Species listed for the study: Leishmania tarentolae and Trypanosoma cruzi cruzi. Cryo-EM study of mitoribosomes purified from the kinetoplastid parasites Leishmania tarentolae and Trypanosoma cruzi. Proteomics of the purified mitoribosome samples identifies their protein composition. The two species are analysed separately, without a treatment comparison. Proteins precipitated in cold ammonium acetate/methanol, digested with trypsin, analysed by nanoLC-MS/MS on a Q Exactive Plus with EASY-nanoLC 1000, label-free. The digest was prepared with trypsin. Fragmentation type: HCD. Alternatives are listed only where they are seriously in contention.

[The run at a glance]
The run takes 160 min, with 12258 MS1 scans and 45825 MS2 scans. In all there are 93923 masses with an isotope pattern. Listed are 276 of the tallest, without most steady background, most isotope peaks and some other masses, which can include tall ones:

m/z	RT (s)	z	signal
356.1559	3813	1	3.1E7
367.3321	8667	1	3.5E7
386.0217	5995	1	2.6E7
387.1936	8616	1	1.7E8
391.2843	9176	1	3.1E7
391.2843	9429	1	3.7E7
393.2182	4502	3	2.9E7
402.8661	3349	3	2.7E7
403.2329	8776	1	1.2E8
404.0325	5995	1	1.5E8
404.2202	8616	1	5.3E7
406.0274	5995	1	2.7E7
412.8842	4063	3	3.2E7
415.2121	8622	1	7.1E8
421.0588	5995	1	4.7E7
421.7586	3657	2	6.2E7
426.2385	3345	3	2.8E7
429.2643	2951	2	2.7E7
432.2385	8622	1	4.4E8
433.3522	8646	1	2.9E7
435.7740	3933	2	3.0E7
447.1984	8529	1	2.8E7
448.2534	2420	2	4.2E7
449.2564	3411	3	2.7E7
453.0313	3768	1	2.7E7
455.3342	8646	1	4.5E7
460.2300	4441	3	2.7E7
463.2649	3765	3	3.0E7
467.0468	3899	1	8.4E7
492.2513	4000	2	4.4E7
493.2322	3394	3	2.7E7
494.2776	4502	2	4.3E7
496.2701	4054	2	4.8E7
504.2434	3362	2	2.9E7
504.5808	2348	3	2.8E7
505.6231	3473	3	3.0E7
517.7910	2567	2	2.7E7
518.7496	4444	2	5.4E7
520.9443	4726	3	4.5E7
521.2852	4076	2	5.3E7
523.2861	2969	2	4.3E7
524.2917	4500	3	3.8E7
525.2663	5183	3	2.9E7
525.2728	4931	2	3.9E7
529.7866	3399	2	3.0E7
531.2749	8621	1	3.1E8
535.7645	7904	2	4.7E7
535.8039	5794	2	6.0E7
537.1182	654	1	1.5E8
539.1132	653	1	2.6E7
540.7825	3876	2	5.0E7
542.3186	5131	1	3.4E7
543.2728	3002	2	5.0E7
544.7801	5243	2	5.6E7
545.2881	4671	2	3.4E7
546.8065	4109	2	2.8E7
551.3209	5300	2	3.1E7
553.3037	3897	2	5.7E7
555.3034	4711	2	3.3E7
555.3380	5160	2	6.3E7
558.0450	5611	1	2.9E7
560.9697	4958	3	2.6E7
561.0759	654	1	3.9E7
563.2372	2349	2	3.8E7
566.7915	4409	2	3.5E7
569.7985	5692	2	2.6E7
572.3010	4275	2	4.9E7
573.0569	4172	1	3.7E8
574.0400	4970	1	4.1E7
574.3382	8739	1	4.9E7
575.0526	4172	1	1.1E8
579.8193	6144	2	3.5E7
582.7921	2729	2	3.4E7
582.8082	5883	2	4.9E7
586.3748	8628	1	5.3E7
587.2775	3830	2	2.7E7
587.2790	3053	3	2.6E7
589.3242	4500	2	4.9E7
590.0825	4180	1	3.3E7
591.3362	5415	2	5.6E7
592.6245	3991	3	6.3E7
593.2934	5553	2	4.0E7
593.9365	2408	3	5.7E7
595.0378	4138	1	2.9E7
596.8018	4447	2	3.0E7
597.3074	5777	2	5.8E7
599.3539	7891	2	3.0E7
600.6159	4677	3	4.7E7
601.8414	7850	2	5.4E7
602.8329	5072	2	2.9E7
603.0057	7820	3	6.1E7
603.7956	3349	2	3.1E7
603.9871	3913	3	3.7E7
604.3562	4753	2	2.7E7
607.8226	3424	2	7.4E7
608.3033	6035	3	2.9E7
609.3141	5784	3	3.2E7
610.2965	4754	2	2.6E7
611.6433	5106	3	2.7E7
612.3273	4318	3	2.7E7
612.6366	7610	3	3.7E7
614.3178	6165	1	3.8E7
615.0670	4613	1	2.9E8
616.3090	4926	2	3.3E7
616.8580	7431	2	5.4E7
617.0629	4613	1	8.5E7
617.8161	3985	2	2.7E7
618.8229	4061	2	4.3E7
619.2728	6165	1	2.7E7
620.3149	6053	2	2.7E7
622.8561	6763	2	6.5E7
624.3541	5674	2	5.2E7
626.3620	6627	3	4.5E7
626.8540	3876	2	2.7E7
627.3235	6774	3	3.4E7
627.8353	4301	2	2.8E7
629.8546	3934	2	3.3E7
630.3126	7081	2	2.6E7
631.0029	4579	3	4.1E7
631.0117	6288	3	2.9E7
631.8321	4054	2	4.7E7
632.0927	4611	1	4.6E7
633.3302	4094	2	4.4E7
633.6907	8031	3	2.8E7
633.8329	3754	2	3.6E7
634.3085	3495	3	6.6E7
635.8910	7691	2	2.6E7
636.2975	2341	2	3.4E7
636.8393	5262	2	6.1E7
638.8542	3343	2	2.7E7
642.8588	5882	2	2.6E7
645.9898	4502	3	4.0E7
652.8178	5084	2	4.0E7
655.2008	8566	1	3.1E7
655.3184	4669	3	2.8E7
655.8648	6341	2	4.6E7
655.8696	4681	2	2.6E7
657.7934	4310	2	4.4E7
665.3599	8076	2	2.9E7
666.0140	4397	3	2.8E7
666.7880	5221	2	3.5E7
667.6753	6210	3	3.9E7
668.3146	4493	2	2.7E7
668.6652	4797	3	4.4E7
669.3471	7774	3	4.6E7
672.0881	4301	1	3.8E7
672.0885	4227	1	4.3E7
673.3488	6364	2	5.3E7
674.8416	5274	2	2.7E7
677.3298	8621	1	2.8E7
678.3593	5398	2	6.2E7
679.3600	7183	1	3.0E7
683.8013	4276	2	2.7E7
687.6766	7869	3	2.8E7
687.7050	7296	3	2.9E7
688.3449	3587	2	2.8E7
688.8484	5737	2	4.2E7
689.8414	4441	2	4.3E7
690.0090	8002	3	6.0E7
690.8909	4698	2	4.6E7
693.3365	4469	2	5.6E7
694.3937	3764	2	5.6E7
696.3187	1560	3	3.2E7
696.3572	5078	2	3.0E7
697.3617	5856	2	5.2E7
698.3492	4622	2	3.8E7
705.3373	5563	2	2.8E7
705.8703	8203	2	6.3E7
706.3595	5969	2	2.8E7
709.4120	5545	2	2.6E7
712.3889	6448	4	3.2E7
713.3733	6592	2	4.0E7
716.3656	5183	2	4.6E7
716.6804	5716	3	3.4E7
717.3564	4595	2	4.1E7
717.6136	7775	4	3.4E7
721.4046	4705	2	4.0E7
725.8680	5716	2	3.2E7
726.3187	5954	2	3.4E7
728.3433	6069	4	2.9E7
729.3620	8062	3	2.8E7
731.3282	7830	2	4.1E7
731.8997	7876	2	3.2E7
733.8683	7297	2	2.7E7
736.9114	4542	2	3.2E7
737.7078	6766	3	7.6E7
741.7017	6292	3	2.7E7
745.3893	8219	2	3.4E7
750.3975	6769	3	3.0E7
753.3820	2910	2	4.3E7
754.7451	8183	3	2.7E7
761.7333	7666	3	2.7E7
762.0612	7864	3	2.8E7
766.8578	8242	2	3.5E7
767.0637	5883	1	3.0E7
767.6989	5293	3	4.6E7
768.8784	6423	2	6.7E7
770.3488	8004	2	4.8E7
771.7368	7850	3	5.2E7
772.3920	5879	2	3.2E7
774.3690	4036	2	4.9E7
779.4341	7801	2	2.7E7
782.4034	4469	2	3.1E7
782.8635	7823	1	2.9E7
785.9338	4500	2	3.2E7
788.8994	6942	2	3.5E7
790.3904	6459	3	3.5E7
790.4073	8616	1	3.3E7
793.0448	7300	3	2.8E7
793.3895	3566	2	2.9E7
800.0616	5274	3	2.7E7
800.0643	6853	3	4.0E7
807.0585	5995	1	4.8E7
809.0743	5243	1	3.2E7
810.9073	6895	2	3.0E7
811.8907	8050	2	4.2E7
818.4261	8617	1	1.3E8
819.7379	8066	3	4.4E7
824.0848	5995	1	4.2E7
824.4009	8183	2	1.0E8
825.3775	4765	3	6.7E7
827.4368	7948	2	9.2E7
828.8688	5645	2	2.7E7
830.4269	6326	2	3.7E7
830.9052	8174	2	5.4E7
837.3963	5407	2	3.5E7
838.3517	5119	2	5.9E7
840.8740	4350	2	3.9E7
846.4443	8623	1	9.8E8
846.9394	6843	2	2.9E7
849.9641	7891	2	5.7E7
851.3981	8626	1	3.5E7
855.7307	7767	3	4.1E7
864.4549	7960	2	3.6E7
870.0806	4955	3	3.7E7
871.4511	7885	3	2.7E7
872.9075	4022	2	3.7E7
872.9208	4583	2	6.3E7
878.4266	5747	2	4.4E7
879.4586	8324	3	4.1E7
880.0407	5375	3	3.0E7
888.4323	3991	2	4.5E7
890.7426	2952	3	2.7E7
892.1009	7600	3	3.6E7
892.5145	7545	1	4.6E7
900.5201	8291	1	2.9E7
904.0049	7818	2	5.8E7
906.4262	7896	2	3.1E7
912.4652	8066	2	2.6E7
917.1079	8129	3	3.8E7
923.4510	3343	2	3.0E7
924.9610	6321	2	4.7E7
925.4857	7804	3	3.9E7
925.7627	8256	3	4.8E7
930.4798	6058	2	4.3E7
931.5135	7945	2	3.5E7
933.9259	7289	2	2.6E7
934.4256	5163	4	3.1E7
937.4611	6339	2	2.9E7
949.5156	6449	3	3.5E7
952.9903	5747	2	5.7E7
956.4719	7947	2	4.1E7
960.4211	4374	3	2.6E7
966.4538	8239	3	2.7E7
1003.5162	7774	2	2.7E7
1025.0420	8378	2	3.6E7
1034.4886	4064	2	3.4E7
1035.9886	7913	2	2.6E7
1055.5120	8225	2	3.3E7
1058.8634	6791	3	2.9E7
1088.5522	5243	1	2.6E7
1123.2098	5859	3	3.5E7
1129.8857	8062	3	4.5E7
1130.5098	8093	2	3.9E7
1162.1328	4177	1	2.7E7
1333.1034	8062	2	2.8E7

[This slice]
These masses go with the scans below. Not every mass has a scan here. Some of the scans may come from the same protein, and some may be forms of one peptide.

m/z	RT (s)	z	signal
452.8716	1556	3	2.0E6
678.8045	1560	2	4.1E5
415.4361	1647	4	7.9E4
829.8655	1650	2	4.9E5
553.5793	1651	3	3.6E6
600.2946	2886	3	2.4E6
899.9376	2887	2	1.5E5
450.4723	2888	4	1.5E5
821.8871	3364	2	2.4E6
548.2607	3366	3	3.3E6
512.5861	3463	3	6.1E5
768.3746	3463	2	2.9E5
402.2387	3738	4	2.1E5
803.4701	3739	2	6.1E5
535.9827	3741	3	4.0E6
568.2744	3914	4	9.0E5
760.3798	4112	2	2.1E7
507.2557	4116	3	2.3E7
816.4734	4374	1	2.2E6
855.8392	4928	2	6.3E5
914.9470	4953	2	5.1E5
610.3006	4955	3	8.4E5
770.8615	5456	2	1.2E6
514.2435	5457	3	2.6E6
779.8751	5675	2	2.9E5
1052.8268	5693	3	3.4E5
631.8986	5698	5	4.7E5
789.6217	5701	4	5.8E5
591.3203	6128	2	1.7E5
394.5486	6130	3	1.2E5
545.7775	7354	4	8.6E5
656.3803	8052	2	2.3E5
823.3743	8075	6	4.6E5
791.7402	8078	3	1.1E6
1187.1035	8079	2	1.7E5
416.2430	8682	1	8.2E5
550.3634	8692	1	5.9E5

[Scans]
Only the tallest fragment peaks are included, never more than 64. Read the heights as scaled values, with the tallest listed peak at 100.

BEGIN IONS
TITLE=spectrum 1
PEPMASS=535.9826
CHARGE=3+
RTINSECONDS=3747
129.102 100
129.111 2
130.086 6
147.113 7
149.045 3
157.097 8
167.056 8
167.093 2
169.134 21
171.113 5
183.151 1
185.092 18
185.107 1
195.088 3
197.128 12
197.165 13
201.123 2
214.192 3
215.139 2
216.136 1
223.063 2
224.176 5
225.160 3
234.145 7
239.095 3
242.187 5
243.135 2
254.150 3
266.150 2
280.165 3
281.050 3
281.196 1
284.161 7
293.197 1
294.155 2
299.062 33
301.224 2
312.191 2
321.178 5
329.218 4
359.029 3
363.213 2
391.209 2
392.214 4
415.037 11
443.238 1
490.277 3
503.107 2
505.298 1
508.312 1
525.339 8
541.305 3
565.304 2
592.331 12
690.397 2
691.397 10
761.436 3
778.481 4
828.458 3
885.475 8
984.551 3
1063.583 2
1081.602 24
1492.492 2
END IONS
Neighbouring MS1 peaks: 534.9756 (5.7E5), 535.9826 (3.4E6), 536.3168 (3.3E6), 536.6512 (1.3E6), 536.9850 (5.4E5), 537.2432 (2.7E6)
Top candidate: KISPVPVGHVSLASSK - 99%
Explained peaks:
| m/z | ion |
|---|---|
| 129.102 | y1-H2O |
| 130.086 | y1-NH3 |
| 147.113 | y1 |
| 214.192 | a2 |
| 216.136 | y2-H2O |
| 224.176 | b2-H2O |
| 225.160 | b2-NH3 |
| 234.145 | y2 |
| 242.187 | b2 |
| 254.150 | internal PVG |
| 266.150 | internal SPV-H2O |
| 284.161 | internal SPV |
| 294.155 | internal VGH |
| 301.224 | a3 |
| 312.191 | b3-NH3 |
| 321.178 | y3 |
| 329.218 | b3 |
| 391.209 | internal PVGH |
| 392.214 | y4 |
| 443.238 | y9++ |
| 490.277 | internal PVGHV |
| 505.298 | y5 |
| 508.312 | b5-NH3 |
| 525.339 | b5 |
| 541.305 | y11++ |
| 592.331 | y6 |
| 691.397 | y7 |
| 778.481 | b8 |
| 828.458 | y8 |
| 885.475 | y9 |
| 984.551 | y10 |
| 1063.583 | y11-H2O |
| 1081.602 | y11 |

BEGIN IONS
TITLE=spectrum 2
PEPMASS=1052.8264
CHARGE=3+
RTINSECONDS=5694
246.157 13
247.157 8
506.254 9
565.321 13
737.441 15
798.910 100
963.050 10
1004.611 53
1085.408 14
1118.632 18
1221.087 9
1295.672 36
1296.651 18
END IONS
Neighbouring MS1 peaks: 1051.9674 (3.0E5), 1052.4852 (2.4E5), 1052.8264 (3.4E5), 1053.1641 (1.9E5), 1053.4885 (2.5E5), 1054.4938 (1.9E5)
Top candidate: C[+57.0215]GEDGHTNDVYFEGKEQANPAVLQLAHR picked at isotope +1 - 60%
Explained peaks:
| m/z | ion |
|---|---|
| 737.441 | y6 |
| 1004.611 | y9 |
| 1085.408 | b10 |
| 1118.632 | y10 |

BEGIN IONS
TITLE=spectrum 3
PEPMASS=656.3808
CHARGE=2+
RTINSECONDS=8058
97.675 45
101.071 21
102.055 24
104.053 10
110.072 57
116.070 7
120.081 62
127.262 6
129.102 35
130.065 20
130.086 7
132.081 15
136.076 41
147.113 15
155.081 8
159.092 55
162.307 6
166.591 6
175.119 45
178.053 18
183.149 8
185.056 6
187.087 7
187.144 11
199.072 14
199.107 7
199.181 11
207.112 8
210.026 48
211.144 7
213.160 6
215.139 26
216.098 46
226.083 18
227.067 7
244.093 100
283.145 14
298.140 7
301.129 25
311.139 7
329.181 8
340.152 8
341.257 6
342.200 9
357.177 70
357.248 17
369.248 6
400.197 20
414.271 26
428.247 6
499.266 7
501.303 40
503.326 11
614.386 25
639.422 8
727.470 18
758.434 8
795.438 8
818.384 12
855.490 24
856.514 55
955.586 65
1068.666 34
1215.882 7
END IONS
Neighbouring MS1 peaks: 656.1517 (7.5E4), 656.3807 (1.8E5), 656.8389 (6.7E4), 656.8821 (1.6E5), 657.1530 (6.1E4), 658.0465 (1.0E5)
Top candidate: NELVELLSGPLK - 99%
Explained peaks:
| m/z | ion |
|---|---|
| 102.055 | E immonium |
| 129.102 | y1-H2O |
| 130.086 | y1-NH3 |
| 147.113 | y1 |
| 155.081 | internal GP |
| 183.149 | internal PL-CO |
| 211.144 | internal PL |
| 213.160 | internal LV |
| 216.098 | a2 |
| 226.083 | b2-H2O |
| 227.067 | b2-NH3 |
| 244.093 | b2 |
| 329.181 | a3 |
| 340.152 | b3-NH3 |
| 342.200 | internal ELV |
| 357.177 | b3 |
| 357.248 | y3 |
| 414.271 | y4 |
| 501.303 | y5 |
| 614.386 | y6 |
| 727.470 | y7 |
| 856.514 | y8 |
| 955.586 | y9 |
| 1068.666 | y10 |

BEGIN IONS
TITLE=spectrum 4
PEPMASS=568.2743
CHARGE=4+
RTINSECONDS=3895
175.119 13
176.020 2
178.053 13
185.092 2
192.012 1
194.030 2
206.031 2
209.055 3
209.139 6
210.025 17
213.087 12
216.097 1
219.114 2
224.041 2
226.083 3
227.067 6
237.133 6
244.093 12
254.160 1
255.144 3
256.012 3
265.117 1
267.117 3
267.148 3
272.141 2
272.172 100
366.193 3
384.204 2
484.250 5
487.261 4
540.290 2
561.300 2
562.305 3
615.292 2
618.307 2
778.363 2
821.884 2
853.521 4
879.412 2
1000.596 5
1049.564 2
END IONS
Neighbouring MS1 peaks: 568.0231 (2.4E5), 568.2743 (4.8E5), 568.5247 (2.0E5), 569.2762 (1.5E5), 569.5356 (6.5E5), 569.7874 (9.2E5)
Top candidate: no peptide assigned

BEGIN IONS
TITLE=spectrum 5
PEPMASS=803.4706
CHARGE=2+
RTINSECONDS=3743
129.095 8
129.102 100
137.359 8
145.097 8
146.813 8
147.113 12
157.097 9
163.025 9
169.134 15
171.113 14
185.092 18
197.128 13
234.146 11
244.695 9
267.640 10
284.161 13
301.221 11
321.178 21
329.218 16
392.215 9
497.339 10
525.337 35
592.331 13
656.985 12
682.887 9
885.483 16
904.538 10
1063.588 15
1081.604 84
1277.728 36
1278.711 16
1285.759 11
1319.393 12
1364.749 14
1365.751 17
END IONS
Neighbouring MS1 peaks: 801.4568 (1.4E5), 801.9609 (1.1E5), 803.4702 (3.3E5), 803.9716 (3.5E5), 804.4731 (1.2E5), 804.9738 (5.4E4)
Same neutral mass as scan 1, at another charge and at about the same time. The peaks in common include that scan's b5, y1, y2, y3, y4, y6, y9 and y11.
Top candidate: KISPVPVGHVSLASSK - 99%
Explained peaks:
| m/z | ion |
|---|---|
| 129.102 | y1-H2O |
| 147.113 | y1 |
| 157.097 | internal VG |
| 169.134 | internal PV-CO |
| 185.092 | internal SP |
| 197.128 | internal PV |
| 234.146 | y2 |
| 284.161 | internal SPV |
| 301.221 | a3 |
| 321.178 | y3 |
| 329.218 | b3 |
| 392.215 | y4 |
| 525.337 | b5 |
| 592.331 | y6 |
| 682.887 | y14++ |
| 885.483 | y9 |
| 1063.588 | y11-H2O |
| 1081.604 | y11 |
| 1277.728 | y13 |
| 1285.759 | b13 |
| 1364.749 | y14 |
| 1365.751 | y14 isotope |

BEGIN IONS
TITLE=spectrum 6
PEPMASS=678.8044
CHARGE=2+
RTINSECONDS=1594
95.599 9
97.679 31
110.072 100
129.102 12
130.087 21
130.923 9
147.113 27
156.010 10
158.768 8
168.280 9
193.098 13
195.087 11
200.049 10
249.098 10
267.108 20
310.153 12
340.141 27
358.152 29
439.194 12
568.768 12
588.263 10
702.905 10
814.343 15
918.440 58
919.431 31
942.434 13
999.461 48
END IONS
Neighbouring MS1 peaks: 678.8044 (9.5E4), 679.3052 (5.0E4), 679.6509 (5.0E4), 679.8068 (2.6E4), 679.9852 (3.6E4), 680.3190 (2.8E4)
Top candidate: GYHGKNDYSGMK - 90%
Explained peaks:
| m/z | ion |
|---|---|
| 110.072 | H immonium |
| 129.102 | y1-H2O |
| 130.087 | y1-NH3 |
| 147.113 | y1 |
| 193.098 | a2 |
| 195.087 | internal HG |
| 340.141 | b3-H2O |
| 358.152 | b3 |
| 568.768 | y10++ |
| 814.343 | y7 |
| 942.434 | y8 |
| 999.461 | y9 |

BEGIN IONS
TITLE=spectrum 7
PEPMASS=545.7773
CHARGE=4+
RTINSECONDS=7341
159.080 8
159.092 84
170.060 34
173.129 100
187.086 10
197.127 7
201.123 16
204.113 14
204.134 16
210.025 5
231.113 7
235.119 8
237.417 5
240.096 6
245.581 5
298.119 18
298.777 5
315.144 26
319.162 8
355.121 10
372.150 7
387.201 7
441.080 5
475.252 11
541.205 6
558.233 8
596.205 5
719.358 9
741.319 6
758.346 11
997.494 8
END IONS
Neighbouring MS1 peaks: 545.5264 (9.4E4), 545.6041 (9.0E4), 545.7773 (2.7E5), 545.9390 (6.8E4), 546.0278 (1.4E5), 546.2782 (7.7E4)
Top candidate: no confident match

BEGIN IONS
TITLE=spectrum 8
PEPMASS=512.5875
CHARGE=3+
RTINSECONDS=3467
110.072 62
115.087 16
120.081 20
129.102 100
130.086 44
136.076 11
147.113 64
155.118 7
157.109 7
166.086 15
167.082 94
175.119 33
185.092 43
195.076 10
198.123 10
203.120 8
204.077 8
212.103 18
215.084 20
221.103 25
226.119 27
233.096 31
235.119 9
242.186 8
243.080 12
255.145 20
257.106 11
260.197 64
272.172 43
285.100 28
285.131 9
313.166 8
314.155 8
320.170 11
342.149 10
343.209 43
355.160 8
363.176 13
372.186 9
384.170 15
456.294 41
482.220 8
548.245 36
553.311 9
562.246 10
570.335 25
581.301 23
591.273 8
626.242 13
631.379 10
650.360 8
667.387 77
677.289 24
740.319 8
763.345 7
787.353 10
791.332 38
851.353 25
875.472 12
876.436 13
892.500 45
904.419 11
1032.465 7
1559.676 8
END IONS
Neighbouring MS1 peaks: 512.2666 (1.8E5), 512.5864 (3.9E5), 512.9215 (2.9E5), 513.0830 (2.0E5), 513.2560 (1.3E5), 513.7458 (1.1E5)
Top candidate: EMVM[+15.9949]HPQPNLAPR - 98%
Explained peaks:
| m/z | ion |
|---|---|
| 110.072 | H immonium |
| 157.109 | y1-H2O |
| 175.119 | y1 |
| 233.096 | a2 |
| 243.080 | b2-H2O |
| 255.145 | y2-NH3 |
| 272.172 | y2 |
| 342.149 | b3-H2O |
| 343.209 | y3 |
| 363.176 | internal HPQ |
| 384.170 | internal VM[+15.9949]H |
| 456.294 | y4 |
| 553.311 | y5-NH3 |
| 570.335 | y5 |
| 626.242 | b5-H2O |
| 650.360 | y6-NH3 |
| 667.387 | y6 |
| 851.353 | b7-H2O |
| 875.472 | y8-NH3 |
| 892.500 | y8 |
Likely interfering peptide: RFEDENIQKDIK (3+, m/z 512.27): y1 147.113, y2 260.197, b4 548.245, y5 631.379, b5 677.289, b6 791.332, b7 904.419

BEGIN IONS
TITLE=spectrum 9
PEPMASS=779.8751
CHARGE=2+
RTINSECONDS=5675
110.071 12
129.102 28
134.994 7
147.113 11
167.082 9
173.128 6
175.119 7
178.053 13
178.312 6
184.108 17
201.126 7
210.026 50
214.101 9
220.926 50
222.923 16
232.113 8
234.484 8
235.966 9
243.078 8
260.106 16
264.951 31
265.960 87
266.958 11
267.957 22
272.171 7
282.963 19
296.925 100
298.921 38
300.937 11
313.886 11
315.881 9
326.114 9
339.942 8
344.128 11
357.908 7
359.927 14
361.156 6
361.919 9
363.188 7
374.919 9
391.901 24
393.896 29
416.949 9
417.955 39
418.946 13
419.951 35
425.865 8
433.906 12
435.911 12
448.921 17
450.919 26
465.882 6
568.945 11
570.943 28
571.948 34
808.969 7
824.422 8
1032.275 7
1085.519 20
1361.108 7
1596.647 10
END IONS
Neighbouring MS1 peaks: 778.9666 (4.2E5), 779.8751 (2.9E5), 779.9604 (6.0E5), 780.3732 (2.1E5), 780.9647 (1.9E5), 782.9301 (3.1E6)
Top candidate: QMTLSSSFNTVTDK - 90%
Explained peaks:
| m/z | ion |
|---|---|
| 129.102 | y1-H2O |
| 147.113 | y1 |
| 232.113 | a2 |
| 243.078 | b2-NH3 |
| 260.106 | b2 |
| 344.128 | b3-NH3 |
| 361.156 | b3 |
| 363.188 | y3 |
| 824.422 | y7 |
| 1085.519 | y10 |

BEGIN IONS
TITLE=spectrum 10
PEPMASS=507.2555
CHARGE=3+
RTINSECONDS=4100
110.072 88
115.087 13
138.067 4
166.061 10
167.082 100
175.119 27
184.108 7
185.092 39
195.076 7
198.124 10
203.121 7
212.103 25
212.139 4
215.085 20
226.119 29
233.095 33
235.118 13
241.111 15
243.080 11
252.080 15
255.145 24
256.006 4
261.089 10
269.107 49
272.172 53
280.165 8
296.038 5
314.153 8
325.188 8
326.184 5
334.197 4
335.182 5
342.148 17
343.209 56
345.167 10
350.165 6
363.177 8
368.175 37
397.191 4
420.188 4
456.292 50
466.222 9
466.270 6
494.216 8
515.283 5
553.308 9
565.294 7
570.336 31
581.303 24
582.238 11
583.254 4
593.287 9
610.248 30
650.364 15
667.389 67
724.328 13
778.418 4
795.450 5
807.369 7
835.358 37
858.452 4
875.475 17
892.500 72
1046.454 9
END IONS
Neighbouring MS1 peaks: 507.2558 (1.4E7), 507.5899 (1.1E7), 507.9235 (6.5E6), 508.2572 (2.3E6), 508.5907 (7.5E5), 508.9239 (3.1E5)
Compared with scan 8, the neutral mass is about 16.00 Da lighter. Shared peaks include scan 8's y1, y2, y3, y4, y5, y6 and y8.
Top candidate: EMVMHPQPNLAPR - 99%
Explained peaks:
| m/z | ion |
|---|---|
| 110.072 | H immonium |
| 175.119 | y1 |
| 184.108 | internal PN-CO |
| 198.124 | internal PQ-CO |
| 212.103 | internal PN |
| 226.119 | internal PQ |
| 233.095 | a2 |
| 235.118 | internal HP |
| 241.111 | internal MH-CO |
| 243.080 | b2-H2O |
| 255.145 | y2-NH3 |
| 261.089 | b2 |
| 269.107 | internal MH |
| 272.172 | y2 |
| 325.188 | internal PNL |
| 326.184 | y3-NH3 |
| 334.197 | y6++ |
| 342.148 | b3-H2O |
| 343.209 | y3 |
| 363.177 | internal HPQ |
| 368.175 | internal VMH |
| 456.292 | y4 |
| 494.216 | internal MHPQ |
| 515.283 | y9++ |
| 553.308 | y5-NH3 |
| 570.336 | y5 |
| 610.248 | b5-H2O |
| 650.364 | y6-NH3 |
| 667.389 | y6 |
| 778.418 | y7-NH3 |
| 795.450 | y7 |
| 835.358 | b7-H2O |
| 875.475 | y8-NH3 |
| 892.500 | y8 |
| 1046.454 | b9-H2O |

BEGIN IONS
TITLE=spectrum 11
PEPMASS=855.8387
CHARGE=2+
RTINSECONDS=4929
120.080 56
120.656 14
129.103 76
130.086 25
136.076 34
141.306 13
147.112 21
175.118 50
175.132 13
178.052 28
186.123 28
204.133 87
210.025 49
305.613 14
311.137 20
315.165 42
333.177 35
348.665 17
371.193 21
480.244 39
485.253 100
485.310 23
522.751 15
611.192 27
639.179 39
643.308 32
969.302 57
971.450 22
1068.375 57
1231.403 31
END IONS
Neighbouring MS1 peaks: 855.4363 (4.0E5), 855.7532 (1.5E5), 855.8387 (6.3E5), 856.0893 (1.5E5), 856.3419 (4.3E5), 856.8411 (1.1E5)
Top candidate: C[+39.9949]GEDGHTNDVYFEGK - 70%
Explained peaks:
| m/z | ion |
|---|---|
| 120.080 | F immonium |
| 129.103 | y1-H2O |
| 130.086 | y1-NH3 |
| 136.076 | Y immonium |
| 147.112 | y1 |
| 186.123 | y2-H2O |
| 204.133 | y2 |
| 311.137 | internal YF |
| 315.165 | y3-H2O |
| 333.177 | y3 |
| 480.244 | y4 |
| 639.179 | b6 |
| 643.308 | y5 |
| 969.302 | b9 |
| 971.450 | y8 |
| 1068.375 | b10 |

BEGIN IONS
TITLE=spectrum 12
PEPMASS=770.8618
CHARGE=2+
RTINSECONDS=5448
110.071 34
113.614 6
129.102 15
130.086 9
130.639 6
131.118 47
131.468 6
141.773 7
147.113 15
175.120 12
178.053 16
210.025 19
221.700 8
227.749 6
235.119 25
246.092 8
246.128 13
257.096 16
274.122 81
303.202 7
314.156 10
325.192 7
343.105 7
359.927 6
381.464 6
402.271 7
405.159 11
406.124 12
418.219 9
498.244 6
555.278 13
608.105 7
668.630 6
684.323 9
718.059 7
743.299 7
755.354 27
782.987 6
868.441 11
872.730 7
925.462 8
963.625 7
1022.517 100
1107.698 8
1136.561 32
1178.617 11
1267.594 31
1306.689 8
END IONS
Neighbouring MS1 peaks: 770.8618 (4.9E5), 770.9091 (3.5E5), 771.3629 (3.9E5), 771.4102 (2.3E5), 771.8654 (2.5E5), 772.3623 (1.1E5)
Top candidate: LC[+57.0215]MNPGLAEHGWR - 99%
Explained peaks:
| m/z | ion |
|---|---|
| 110.071 | H immonium |
| 175.120 | y1 |
| 246.092 | internal MN |
| 246.128 | a2 |
| 274.122 | b2 |
| 405.159 | b3 |
| 406.124 | internal C[+57.0215]MN |
| 418.219 | y3 |
| 555.278 | y4 |
| 684.323 | y5 |
| 755.354 | y6 |
| 868.441 | y7 |
| 925.462 | y8 |
| 1022.517 | y9 |
| 1136.561 | y10 |
| 1267.594 | y11 |

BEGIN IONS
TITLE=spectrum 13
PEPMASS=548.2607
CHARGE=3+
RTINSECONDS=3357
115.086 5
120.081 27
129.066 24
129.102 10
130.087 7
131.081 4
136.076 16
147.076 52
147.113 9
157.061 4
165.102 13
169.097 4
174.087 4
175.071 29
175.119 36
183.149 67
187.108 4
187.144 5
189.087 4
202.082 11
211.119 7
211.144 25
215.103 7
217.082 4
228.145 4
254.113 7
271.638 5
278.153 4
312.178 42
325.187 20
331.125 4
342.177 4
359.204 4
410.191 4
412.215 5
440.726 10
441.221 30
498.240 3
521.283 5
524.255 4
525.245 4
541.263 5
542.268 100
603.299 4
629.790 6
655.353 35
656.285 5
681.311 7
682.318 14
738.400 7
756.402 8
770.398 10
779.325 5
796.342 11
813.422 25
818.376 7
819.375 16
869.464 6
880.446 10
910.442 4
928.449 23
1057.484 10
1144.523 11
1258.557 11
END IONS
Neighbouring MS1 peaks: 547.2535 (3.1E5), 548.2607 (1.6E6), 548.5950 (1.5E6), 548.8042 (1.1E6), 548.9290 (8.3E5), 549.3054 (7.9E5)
Top candidate: SSPLNSEDGTITEHR - 99%
Explained peaks:
| m/z | ion |
|---|---|
| 147.076 | a2 |
| 157.061 | b2-H2O |
| 174.087 | internal NS-CO |
| 175.071 | b2 |
| 175.119 | y1 |
| 183.149 | internal PL-CO |
| 189.087 | internal SE-CO |
| 202.082 | internal NS |
| 211.144 | internal PL |
| 217.082 | internal SE |
| 254.113 | b3-H2O |
| 271.638 | y4++ |
| 312.178 | y2 |
| 325.187 | internal PLN |
| 331.125 | internal NSE |
| 441.221 | y3 |
| 524.255 | y4-H2O |
| 525.245 | y4-NH3 |
| 541.263 | internal PLNSE |
| 542.268 | y4 |
| 629.790 | y11++ |
| 655.353 | y5 |
| 656.285 | internal PLNSED |
| 756.402 | y6 |
| 813.422 | y7 |
| 910.442 | y8-H2O |
| 928.449 | y8 |
| 1057.484 | y9 |
| 1144.523 | y10 |
| 1258.557 | y11 |
Likely interfering peptide: ARVPWQPSR (2+, m/z 548.80): b2 228.145, y3 359.204, b6 738.400, y6 770.398, y7 869.464

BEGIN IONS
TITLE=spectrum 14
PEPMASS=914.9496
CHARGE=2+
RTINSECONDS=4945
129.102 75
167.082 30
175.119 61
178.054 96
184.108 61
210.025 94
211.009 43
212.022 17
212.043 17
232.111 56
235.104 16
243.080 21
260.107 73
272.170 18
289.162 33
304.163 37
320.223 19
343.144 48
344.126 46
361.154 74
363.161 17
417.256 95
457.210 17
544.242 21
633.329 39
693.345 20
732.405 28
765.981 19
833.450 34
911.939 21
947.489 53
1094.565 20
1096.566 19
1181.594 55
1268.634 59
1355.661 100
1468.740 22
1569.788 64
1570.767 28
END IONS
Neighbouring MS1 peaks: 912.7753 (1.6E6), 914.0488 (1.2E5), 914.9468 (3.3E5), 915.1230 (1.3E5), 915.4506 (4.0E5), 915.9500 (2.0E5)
Compared with scan 9, the neutral mass is about 270.15 Da heavier. The peaks in common include scan 9's b2 and b3. Shifted by that mass: scan 9's y1 to 417.256 (y3 here), y3 to 633.329 (y5 here), y7 to 1094.565 (y9 here), y10 to 1355.661 (y12 here).
Top candidate: QMTLSSSFNTVTDKNR - 99%
Explained peaks:
| m/z | ion |
|---|---|
| 175.119 | y1 |
| 232.111 | a2 |
| 243.080 | b2-NH3 |
| 260.107 | b2 |
| 289.162 | y2 |
| 343.144 | b3-H2O |
| 344.126 | b3-NH3 |
| 361.154 | b3 |
| 417.256 | y3 |
| 457.210 | b4-NH3 |
| 544.242 | b5-NH3 |
| 633.329 | y5 |
| 732.405 | y6 |
| 833.450 | y7 |
| 947.489 | y8 |
| 1094.565 | y9 |
| 1181.594 | y10 |
| 1268.634 | y11 |
| 1355.661 | y12 |
| 1468.740 | y13 |
| 1569.788 | y14 |

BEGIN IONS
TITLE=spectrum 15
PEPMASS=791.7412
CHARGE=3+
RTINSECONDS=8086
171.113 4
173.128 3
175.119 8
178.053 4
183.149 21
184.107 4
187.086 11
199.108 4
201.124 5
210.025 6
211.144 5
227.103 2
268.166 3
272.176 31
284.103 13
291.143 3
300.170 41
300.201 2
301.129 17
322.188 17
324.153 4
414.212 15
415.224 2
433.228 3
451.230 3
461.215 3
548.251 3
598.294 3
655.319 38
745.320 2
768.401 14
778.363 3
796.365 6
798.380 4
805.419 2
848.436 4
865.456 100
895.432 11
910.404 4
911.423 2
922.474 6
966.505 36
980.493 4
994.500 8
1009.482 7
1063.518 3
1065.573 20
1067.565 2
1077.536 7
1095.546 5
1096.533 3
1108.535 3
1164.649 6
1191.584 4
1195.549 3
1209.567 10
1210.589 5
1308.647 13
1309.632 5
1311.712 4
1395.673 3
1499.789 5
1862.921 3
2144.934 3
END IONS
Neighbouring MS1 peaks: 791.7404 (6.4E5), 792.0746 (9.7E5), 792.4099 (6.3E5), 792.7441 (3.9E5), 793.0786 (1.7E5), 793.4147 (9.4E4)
Top candidate: IWNPPEHSTFVVTPIGFEFR - 99%
Explained peaks:
| m/z | ion |
|---|---|
| 171.113 | internal IG |
| 173.128 | internal VT-CO |
| 175.119 | y1 |
| 183.149 | internal PI-CO |
| 199.108 | internal TP |
| 201.124 | internal VT |
| 211.144 | internal PI |
| 227.103 | internal PE |
| 268.166 | internal PIG |
| 272.176 | a2 |
| 291.143 | y4-NH3++ |
| 300.170 | b2 |
| 301.129 | internal WN |
| 322.188 | y2 |
| 324.153 | internal PPE |
| 414.212 | b3 |
| 433.228 | y7++ |
| 451.230 | y3 |
| 461.215 | internal PPEH |
| 598.294 | y4 |
| 655.319 | y5 |
| 768.401 | y6 |
| 848.436 | y7-NH3 |
| 865.456 | y7 |
| 966.505 | y8 |
| 980.493 | y17++ |
| 1065.573 | y9 |
| 1164.649 | y10 |
| 1209.567 | b10 |
| 1308.647 | b11 |
| 1311.712 | y11 |
| 1499.789 | y13 |
| 1862.921 | y16 |

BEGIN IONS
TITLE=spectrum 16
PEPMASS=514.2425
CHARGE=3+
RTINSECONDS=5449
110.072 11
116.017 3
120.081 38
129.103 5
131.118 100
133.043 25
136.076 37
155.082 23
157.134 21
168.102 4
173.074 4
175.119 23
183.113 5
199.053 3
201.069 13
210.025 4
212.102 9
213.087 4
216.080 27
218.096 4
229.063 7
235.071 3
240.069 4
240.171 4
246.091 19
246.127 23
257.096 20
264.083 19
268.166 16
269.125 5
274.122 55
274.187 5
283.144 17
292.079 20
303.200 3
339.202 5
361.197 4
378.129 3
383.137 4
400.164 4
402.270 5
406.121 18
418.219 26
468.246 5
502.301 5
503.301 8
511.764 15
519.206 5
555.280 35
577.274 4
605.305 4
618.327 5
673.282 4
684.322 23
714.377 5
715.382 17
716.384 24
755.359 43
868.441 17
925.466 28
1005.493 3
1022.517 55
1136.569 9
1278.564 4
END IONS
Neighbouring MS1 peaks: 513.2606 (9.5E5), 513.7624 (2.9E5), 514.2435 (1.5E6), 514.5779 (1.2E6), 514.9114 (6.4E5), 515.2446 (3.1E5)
Same neutral mass as scan 12, at another charge and at about the same time. The peaks in common include that scan's y3, y4, y5, y6, y7, y8, y9 and y10.
Top candidate: LC[+57.0215]MNPGLAEHGWR - 99%
Explained peaks:
| m/z | ion |
|---|---|
| 110.072 | H immonium |
| 133.043 | C(cam) immonium |
| 175.119 | y1 |
| 246.127 | a2 |
| 268.166 | internal PGL |
| 269.125 | internal NPG |
| 274.122 | b2 |
| 339.202 | internal PGLA |
| 361.197 | y2 |
| 400.164 | internal MNPG |
| 406.121 | internal C[+57.0215]MN |
| 418.219 | y3 |
| 468.246 | internal PGLAE |
| 511.764 | y9++ |
| 519.206 | b4 |
| 555.280 | y4 |
| 605.305 | internal PGLAEH |
| 673.282 | b6 |
| 684.322 | y5 |
| 755.359 | y6 |
| 868.441 | y7 |
| 925.466 | y8 |
| 1005.493 | y9-NH3 |
| 1022.517 | y9 |
| 1136.569 | y10 |

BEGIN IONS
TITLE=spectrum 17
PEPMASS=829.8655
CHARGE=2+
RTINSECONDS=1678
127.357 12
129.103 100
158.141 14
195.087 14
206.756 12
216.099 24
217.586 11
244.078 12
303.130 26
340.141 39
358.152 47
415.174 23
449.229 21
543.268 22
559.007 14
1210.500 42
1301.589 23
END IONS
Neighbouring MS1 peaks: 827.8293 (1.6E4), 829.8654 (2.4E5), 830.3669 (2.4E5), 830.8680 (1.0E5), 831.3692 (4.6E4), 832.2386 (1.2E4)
Top candidate: GYHGKNDYSGMKQSS - 90%
Explained peaks:
| m/z | ion |
|---|---|
| 195.087 | internal HG |
| 216.099 | internal QS |
| 303.130 | y3-H2O |
| 340.141 | b3-H2O |
| 358.152 | b3 |
| 415.174 | b4 |
| 543.268 | b5 |
| 1210.500 | b11 |
| 1301.589 | y12 |

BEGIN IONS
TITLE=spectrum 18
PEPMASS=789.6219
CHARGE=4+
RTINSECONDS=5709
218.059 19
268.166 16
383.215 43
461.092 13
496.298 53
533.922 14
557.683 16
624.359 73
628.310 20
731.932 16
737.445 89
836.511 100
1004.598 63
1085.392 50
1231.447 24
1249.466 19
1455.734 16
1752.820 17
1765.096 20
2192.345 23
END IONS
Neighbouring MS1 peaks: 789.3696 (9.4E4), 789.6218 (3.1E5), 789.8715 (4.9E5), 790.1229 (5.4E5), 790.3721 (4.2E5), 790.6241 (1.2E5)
Top candidate: C[+57.0215]GEDGHTNDVYFEGKEQANPAVLQLAHR - 90%
Explained peaks:
| m/z | ion |
|---|---|
| 218.059 | b2 |
| 268.166 | internal PAV |
| 383.215 | y3 |
| 496.298 | y4 |
| 624.359 | y5 |
| 737.445 | y6 |
| 836.511 | y7 |
| 1004.598 | y9 |
| 1085.392 | b10 |

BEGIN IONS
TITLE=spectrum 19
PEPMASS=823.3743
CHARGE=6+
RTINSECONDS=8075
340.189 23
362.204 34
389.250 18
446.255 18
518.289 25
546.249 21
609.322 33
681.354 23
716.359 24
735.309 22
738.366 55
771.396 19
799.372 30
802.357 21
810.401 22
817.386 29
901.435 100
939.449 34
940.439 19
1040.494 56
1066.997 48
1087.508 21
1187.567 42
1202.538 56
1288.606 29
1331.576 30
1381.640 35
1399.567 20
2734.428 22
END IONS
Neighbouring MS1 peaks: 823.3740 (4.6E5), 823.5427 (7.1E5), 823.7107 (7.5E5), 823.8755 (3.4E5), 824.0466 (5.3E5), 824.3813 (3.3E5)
Top candidate: not identified
A peptide near this m/z would explain some peaks: STFPFRWNTEDWYEYEVAK (3+, m/z 823.38): y5 609.322, y6 738.366, y7 901.435, y8 1087.508, y9 1202.538, y10 1331.576

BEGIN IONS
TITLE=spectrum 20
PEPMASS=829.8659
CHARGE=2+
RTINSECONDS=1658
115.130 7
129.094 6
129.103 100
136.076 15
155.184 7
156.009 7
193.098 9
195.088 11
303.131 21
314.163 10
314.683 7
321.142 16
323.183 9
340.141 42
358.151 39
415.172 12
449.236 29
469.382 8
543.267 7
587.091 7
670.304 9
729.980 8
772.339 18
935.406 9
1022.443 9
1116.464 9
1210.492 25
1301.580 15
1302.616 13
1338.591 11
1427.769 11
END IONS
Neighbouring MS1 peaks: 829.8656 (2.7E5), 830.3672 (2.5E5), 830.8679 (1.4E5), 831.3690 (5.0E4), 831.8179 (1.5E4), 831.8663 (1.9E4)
The same precursor as scan 17 and at about the same time. Recurring here: scan 17's b3, b4, b5, b11 and y12.
Top candidate: GYHGKNDYSGMKQSS - 99%
Explained peaks:
| m/z | ion |
|---|---|
| 136.076 | Y immonium |
| 193.098 | a2 |
| 195.088 | internal HG |
| 303.131 | y3-H2O |
| 321.142 | y3 |
| 323.183 | internal HGK |
| 340.141 | b3-H2O |
| 358.151 | b3 |
| 415.172 | b4 |
| 449.236 | y4 |
| 543.267 | b5 |
| 772.339 | b7 |
| 935.406 | b8 |
| 1022.443 | b9 |
| 1116.464 | y10 |
| 1210.492 | b11 |
| 1301.580 | y12 |
| 1338.591 | b12 |

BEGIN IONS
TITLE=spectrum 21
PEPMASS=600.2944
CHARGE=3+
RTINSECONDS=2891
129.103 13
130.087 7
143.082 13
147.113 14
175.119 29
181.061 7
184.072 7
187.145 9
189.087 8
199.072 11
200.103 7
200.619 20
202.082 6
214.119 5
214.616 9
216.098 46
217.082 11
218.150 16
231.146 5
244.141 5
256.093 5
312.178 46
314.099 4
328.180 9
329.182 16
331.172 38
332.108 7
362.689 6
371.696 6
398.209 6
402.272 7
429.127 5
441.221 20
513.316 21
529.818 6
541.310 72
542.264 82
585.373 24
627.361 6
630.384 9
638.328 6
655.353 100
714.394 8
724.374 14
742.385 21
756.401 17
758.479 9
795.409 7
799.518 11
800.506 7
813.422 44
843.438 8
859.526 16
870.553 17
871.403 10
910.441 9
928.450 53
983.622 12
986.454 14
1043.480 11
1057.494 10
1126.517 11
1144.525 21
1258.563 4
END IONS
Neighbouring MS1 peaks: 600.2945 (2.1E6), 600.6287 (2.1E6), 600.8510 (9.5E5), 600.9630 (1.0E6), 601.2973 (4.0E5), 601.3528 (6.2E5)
Against scan 13, this peptide measures about 156.10 Da heavier. The peaks in common include that scan's y2, y3, y4, y6, y7, y8, y9 and y11. Shifted by that mass: scan 13's b2 to 331.172 (b3 here).
Top candidate: RSSPLNSEDGTITEHR - 99%
Explained peaks:
| m/z | ion |
|---|---|
| 175.119 | y1 |
| 184.072 | internal NS-H2O |
| 189.087 | internal SE-CO |
| 199.072 | internal SE-H2O |
| 202.082 | internal NS |
| 214.616 | b4++ |
| 217.082 | internal SE |
| 244.141 | b2 |
| 312.178 | y2 |
| 314.099 | internal SED-H2O |
| 328.180 | b6++ |
| 331.172 | b3 |
| 332.108 | internal SED |
| 362.689 | b7-H2O++ |
| 371.696 | b7++ |
| 398.209 | y7-H2O++ |
| 441.221 | y3 |
| 513.316 | a5 |
| 541.310 | b5 |
| 542.264 | y4 |
| 627.361 | a6 |
| 638.328 | b6-NH3 |
| 655.353 | b6 |
| 714.394 | a7 |
| 724.374 | b7-H2O |
| 742.385 | b7 |
| 756.401 | y6 |
| 795.409 | y7-H2O |
| 813.422 | y7 |
| 910.441 | y8-H2O |
| 928.450 | y8 |
| 986.454 | b9 |
| 1043.480 | b10 |
| 1057.494 | y9 |
| 1126.517 | b11-H2O |
| 1144.525 | b11 |
| 1258.563 | y11 |
Likely interfering peptide: AAAQTKLDALAK (2+, m/z 600.85): b2 143.082, y1 147.113, b3 214.119, y2 218.150, y4 402.272, y6 630.384, y7 758.479, y8 859.526

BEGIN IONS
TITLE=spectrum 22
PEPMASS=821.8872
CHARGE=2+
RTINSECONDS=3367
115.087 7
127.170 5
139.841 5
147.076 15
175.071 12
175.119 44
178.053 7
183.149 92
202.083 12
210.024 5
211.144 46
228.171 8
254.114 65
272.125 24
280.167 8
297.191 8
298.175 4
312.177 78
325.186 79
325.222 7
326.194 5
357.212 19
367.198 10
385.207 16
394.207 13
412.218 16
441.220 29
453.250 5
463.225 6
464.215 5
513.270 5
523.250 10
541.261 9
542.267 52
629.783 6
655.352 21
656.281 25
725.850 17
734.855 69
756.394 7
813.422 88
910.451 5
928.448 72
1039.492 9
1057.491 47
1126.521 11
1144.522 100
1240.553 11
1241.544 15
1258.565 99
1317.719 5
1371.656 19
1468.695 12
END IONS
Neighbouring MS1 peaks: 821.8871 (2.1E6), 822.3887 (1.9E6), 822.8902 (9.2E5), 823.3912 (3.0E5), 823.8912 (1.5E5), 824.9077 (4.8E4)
The same neutral mass as scan 13, at another charge and at about the same time. Shared peaks include that scan's y5, y6, y7, y8, y9, y10, y11 and y11++.
Top candidate: SSPLNSEDGTITEHR - 99%
Explained peaks:
| m/z | ion |
|---|---|
| 147.076 | a2 |
| 175.071 | b2 |
| 175.119 | y1 |
| 183.149 | internal PL-CO |
| 202.083 | internal NS |
| 211.144 | internal PL |
| 254.114 | b3-H2O |
| 272.125 | b3 |
| 280.167 | internal SPL-H2O |
| 298.175 | internal SPL |
| 312.177 | y2 |
| 325.186 | internal PLN |
| 357.212 | a4 |
| 367.198 | b4-H2O |
| 385.207 | b4 |
| 412.218 | internal SPLN |
| 441.220 | y3 |
| 541.261 | internal PLNSE |
| 542.267 | y4 |
| 629.783 | y11++ |
| 655.352 | y5 |
| 725.850 | y13-H2O++ |
| 734.855 | y13++ |
| 756.394 | y6 |
| 813.422 | y7 |
| 928.448 | y8 |
| 1057.491 | y9 |
| 1126.521 | y10-H2O |
| 1144.522 | y10 |
| 1240.553 | y11-H2O |
| 1241.544 | y11-NH3 |
| 1258.565 | y11 |
| 1371.656 | y12 |
| 1468.695 | y13 |

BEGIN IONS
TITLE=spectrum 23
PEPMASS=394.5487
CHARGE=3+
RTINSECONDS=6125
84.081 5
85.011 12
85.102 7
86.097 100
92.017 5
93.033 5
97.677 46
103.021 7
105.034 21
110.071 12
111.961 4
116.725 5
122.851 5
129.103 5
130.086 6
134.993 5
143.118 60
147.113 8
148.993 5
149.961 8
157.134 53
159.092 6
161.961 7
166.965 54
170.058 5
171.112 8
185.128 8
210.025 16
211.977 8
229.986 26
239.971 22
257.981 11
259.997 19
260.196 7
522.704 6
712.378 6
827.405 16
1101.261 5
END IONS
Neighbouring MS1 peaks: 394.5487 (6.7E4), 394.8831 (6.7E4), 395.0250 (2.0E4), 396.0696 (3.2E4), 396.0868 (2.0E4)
Top candidate: ALGIDWHELK - 99%
Explained peaks:
| m/z | ion |
|---|---|
| 84.081 | K-NH3 immonium |
| 86.097 | L/I immonium |
| 110.071 | H immonium |
| 129.103 | y1-H2O |
| 130.086 | y1-NH3 |
| 147.113 | y1 |
| 157.134 | a2 |
| 159.092 | W immonium |
| 185.128 | b2 |
| 260.196 | y2 |
| 712.378 | y5 |
| 827.405 | y6 |

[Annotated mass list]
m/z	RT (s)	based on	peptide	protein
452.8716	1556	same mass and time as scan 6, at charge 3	GYHGKNDYSGMK	Ubiquitin-like domain-containing protein (A0A640KJV3)
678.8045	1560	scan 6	GYHGKNDYSGMK	Ubiquitin-like domain-containing protein (A0A640KJV3)
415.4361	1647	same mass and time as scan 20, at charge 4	GYHGKNDYSGMKQSS	Ubiquitin-like domain-containing protein (A0A640KJV3)
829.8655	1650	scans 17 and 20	GYHGKNDYSGMKQSS	Ubiquitin-like domain-containing protein (A0A640KJV3)
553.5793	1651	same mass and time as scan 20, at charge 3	GYHGKNDYSGMKQSS	Ubiquitin-like domain-containing protein (A0A640KJV3)
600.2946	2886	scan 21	RSSPLNSEDGTITEHR	Uncharacterized protein (A0A640KIQ6)
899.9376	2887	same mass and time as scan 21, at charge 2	RSSPLNSEDGTITEHR	Uncharacterized protein (A0A640KIQ6)
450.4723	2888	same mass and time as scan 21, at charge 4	RSSPLNSEDGTITEHR	Uncharacterized protein (A0A640KIQ6)
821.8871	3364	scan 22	SSPLNSEDGTITEHR	Uncharacterized protein (A0A640KIQ6)
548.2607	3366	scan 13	SSPLNSEDGTITEHR	Uncharacterized protein (A0A640KIQ6)
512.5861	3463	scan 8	EMVM[+15.9949]HPQPNLAPR	Ubiquitin-like domain-containing protein (A0A640KJV3)
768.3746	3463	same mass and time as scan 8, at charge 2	EMVM[+15.9949]HPQPNLAPR	Ubiquitin-like domain-containing protein (A0A640KJV3)
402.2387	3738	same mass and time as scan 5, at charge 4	KISPVPVGHVSLASSK	Uncharacterized protein (A0A640KIQ6)
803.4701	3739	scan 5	KISPVPVGHVSLASSK	Uncharacterized protein (A0A640KIQ6)
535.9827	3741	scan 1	KISPVPVGHVSLASSK	Uncharacterized protein (A0A640KIQ6)
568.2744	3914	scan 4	unknown	-
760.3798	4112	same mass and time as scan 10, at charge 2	EMVMHPQPNLAPR	Ubiquitin-like domain-containing protein (A0A640KJV3)
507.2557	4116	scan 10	EMVMHPQPNLAPR	Ubiquitin-like domain-containing protein (A0A640KJV3)
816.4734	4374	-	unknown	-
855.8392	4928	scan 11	C[+39.9949]GEDGHTNDVYFEGK (uncertain)	Uncharacterized protein (A0A640KIQ6), if the peptide is right
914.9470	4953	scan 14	QMTLSSSFNTVTDKNR	Uncharacterized protein (A0A640KIQ6)
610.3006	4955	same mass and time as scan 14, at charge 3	QMTLSSSFNTVTDKNR	Uncharacterized protein (A0A640KIQ6)
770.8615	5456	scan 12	LC[+57.0215]MNPGLAEHGWR	Uncharacterized protein (A0A640KIQ6)
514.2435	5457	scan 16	LC[+57.0215]MNPGLAEHGWR	Uncharacterized protein (A0A640KIQ6)
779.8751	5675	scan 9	QMTLSSSFNTVTDK	Uncharacterized protein (A0A640KIQ6)
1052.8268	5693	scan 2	C[+57.0215]GEDGHTNDVYFEGKEQANPAVLQLAHR picked at isotope +1 (uncertain)	Uncharacterized protein (A0A640KIQ6), if the peptide is right
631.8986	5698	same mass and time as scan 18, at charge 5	C[+57.0215]GEDGHTNDVYFEGKEQANPAVLQLAHR	Uncharacterized protein (A0A640KIQ6)
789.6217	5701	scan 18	C[+57.0215]GEDGHTNDVYFEGKEQANPAVLQLAHR	Uncharacterized protein (A0A640KIQ6)
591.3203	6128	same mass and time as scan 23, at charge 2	ALGIDWHELK	Uncharacterized protein (A0A640KIQ6)
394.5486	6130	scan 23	ALGIDWHELK	Uncharacterized protein (A0A640KIQ6)
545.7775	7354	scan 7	unknown	-
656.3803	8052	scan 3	NELVELLSGPLK	Uncharacterized protein (A0A640KIQ6)
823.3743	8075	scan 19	unknown	-
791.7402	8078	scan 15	IWNPPEHSTFVVTPIGFEFR	Uncharacterized protein (A0A640KIQ6)
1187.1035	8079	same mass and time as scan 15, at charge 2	IWNPPEHSTFVVTPIGFEFR	Uncharacterized protein (A0A640KIQ6)
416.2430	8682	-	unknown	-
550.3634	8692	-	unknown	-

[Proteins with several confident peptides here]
- Scans 1, 3, 5, 9, 12, 13, 14, 15, 16, 18, 21, 22 and 23: 10 peptides of Uncharacterized protein (LtaPh_2501300, A0A640KIQ6). These scans cover residues 9-24, 35-50, 85-94, 99-110, 142-182, 217-236 and 306-321 of its 473 residues. Scans 2 and 11 may belong here too.
- Scans 6, 8, 10, 17 and 20: 3 peptides of Ubiquitin-like domain-containing protein (LtaPh_2522800, A0A640KJV3). These scans cover residues 203-215 and 222-236 of its 236 residues.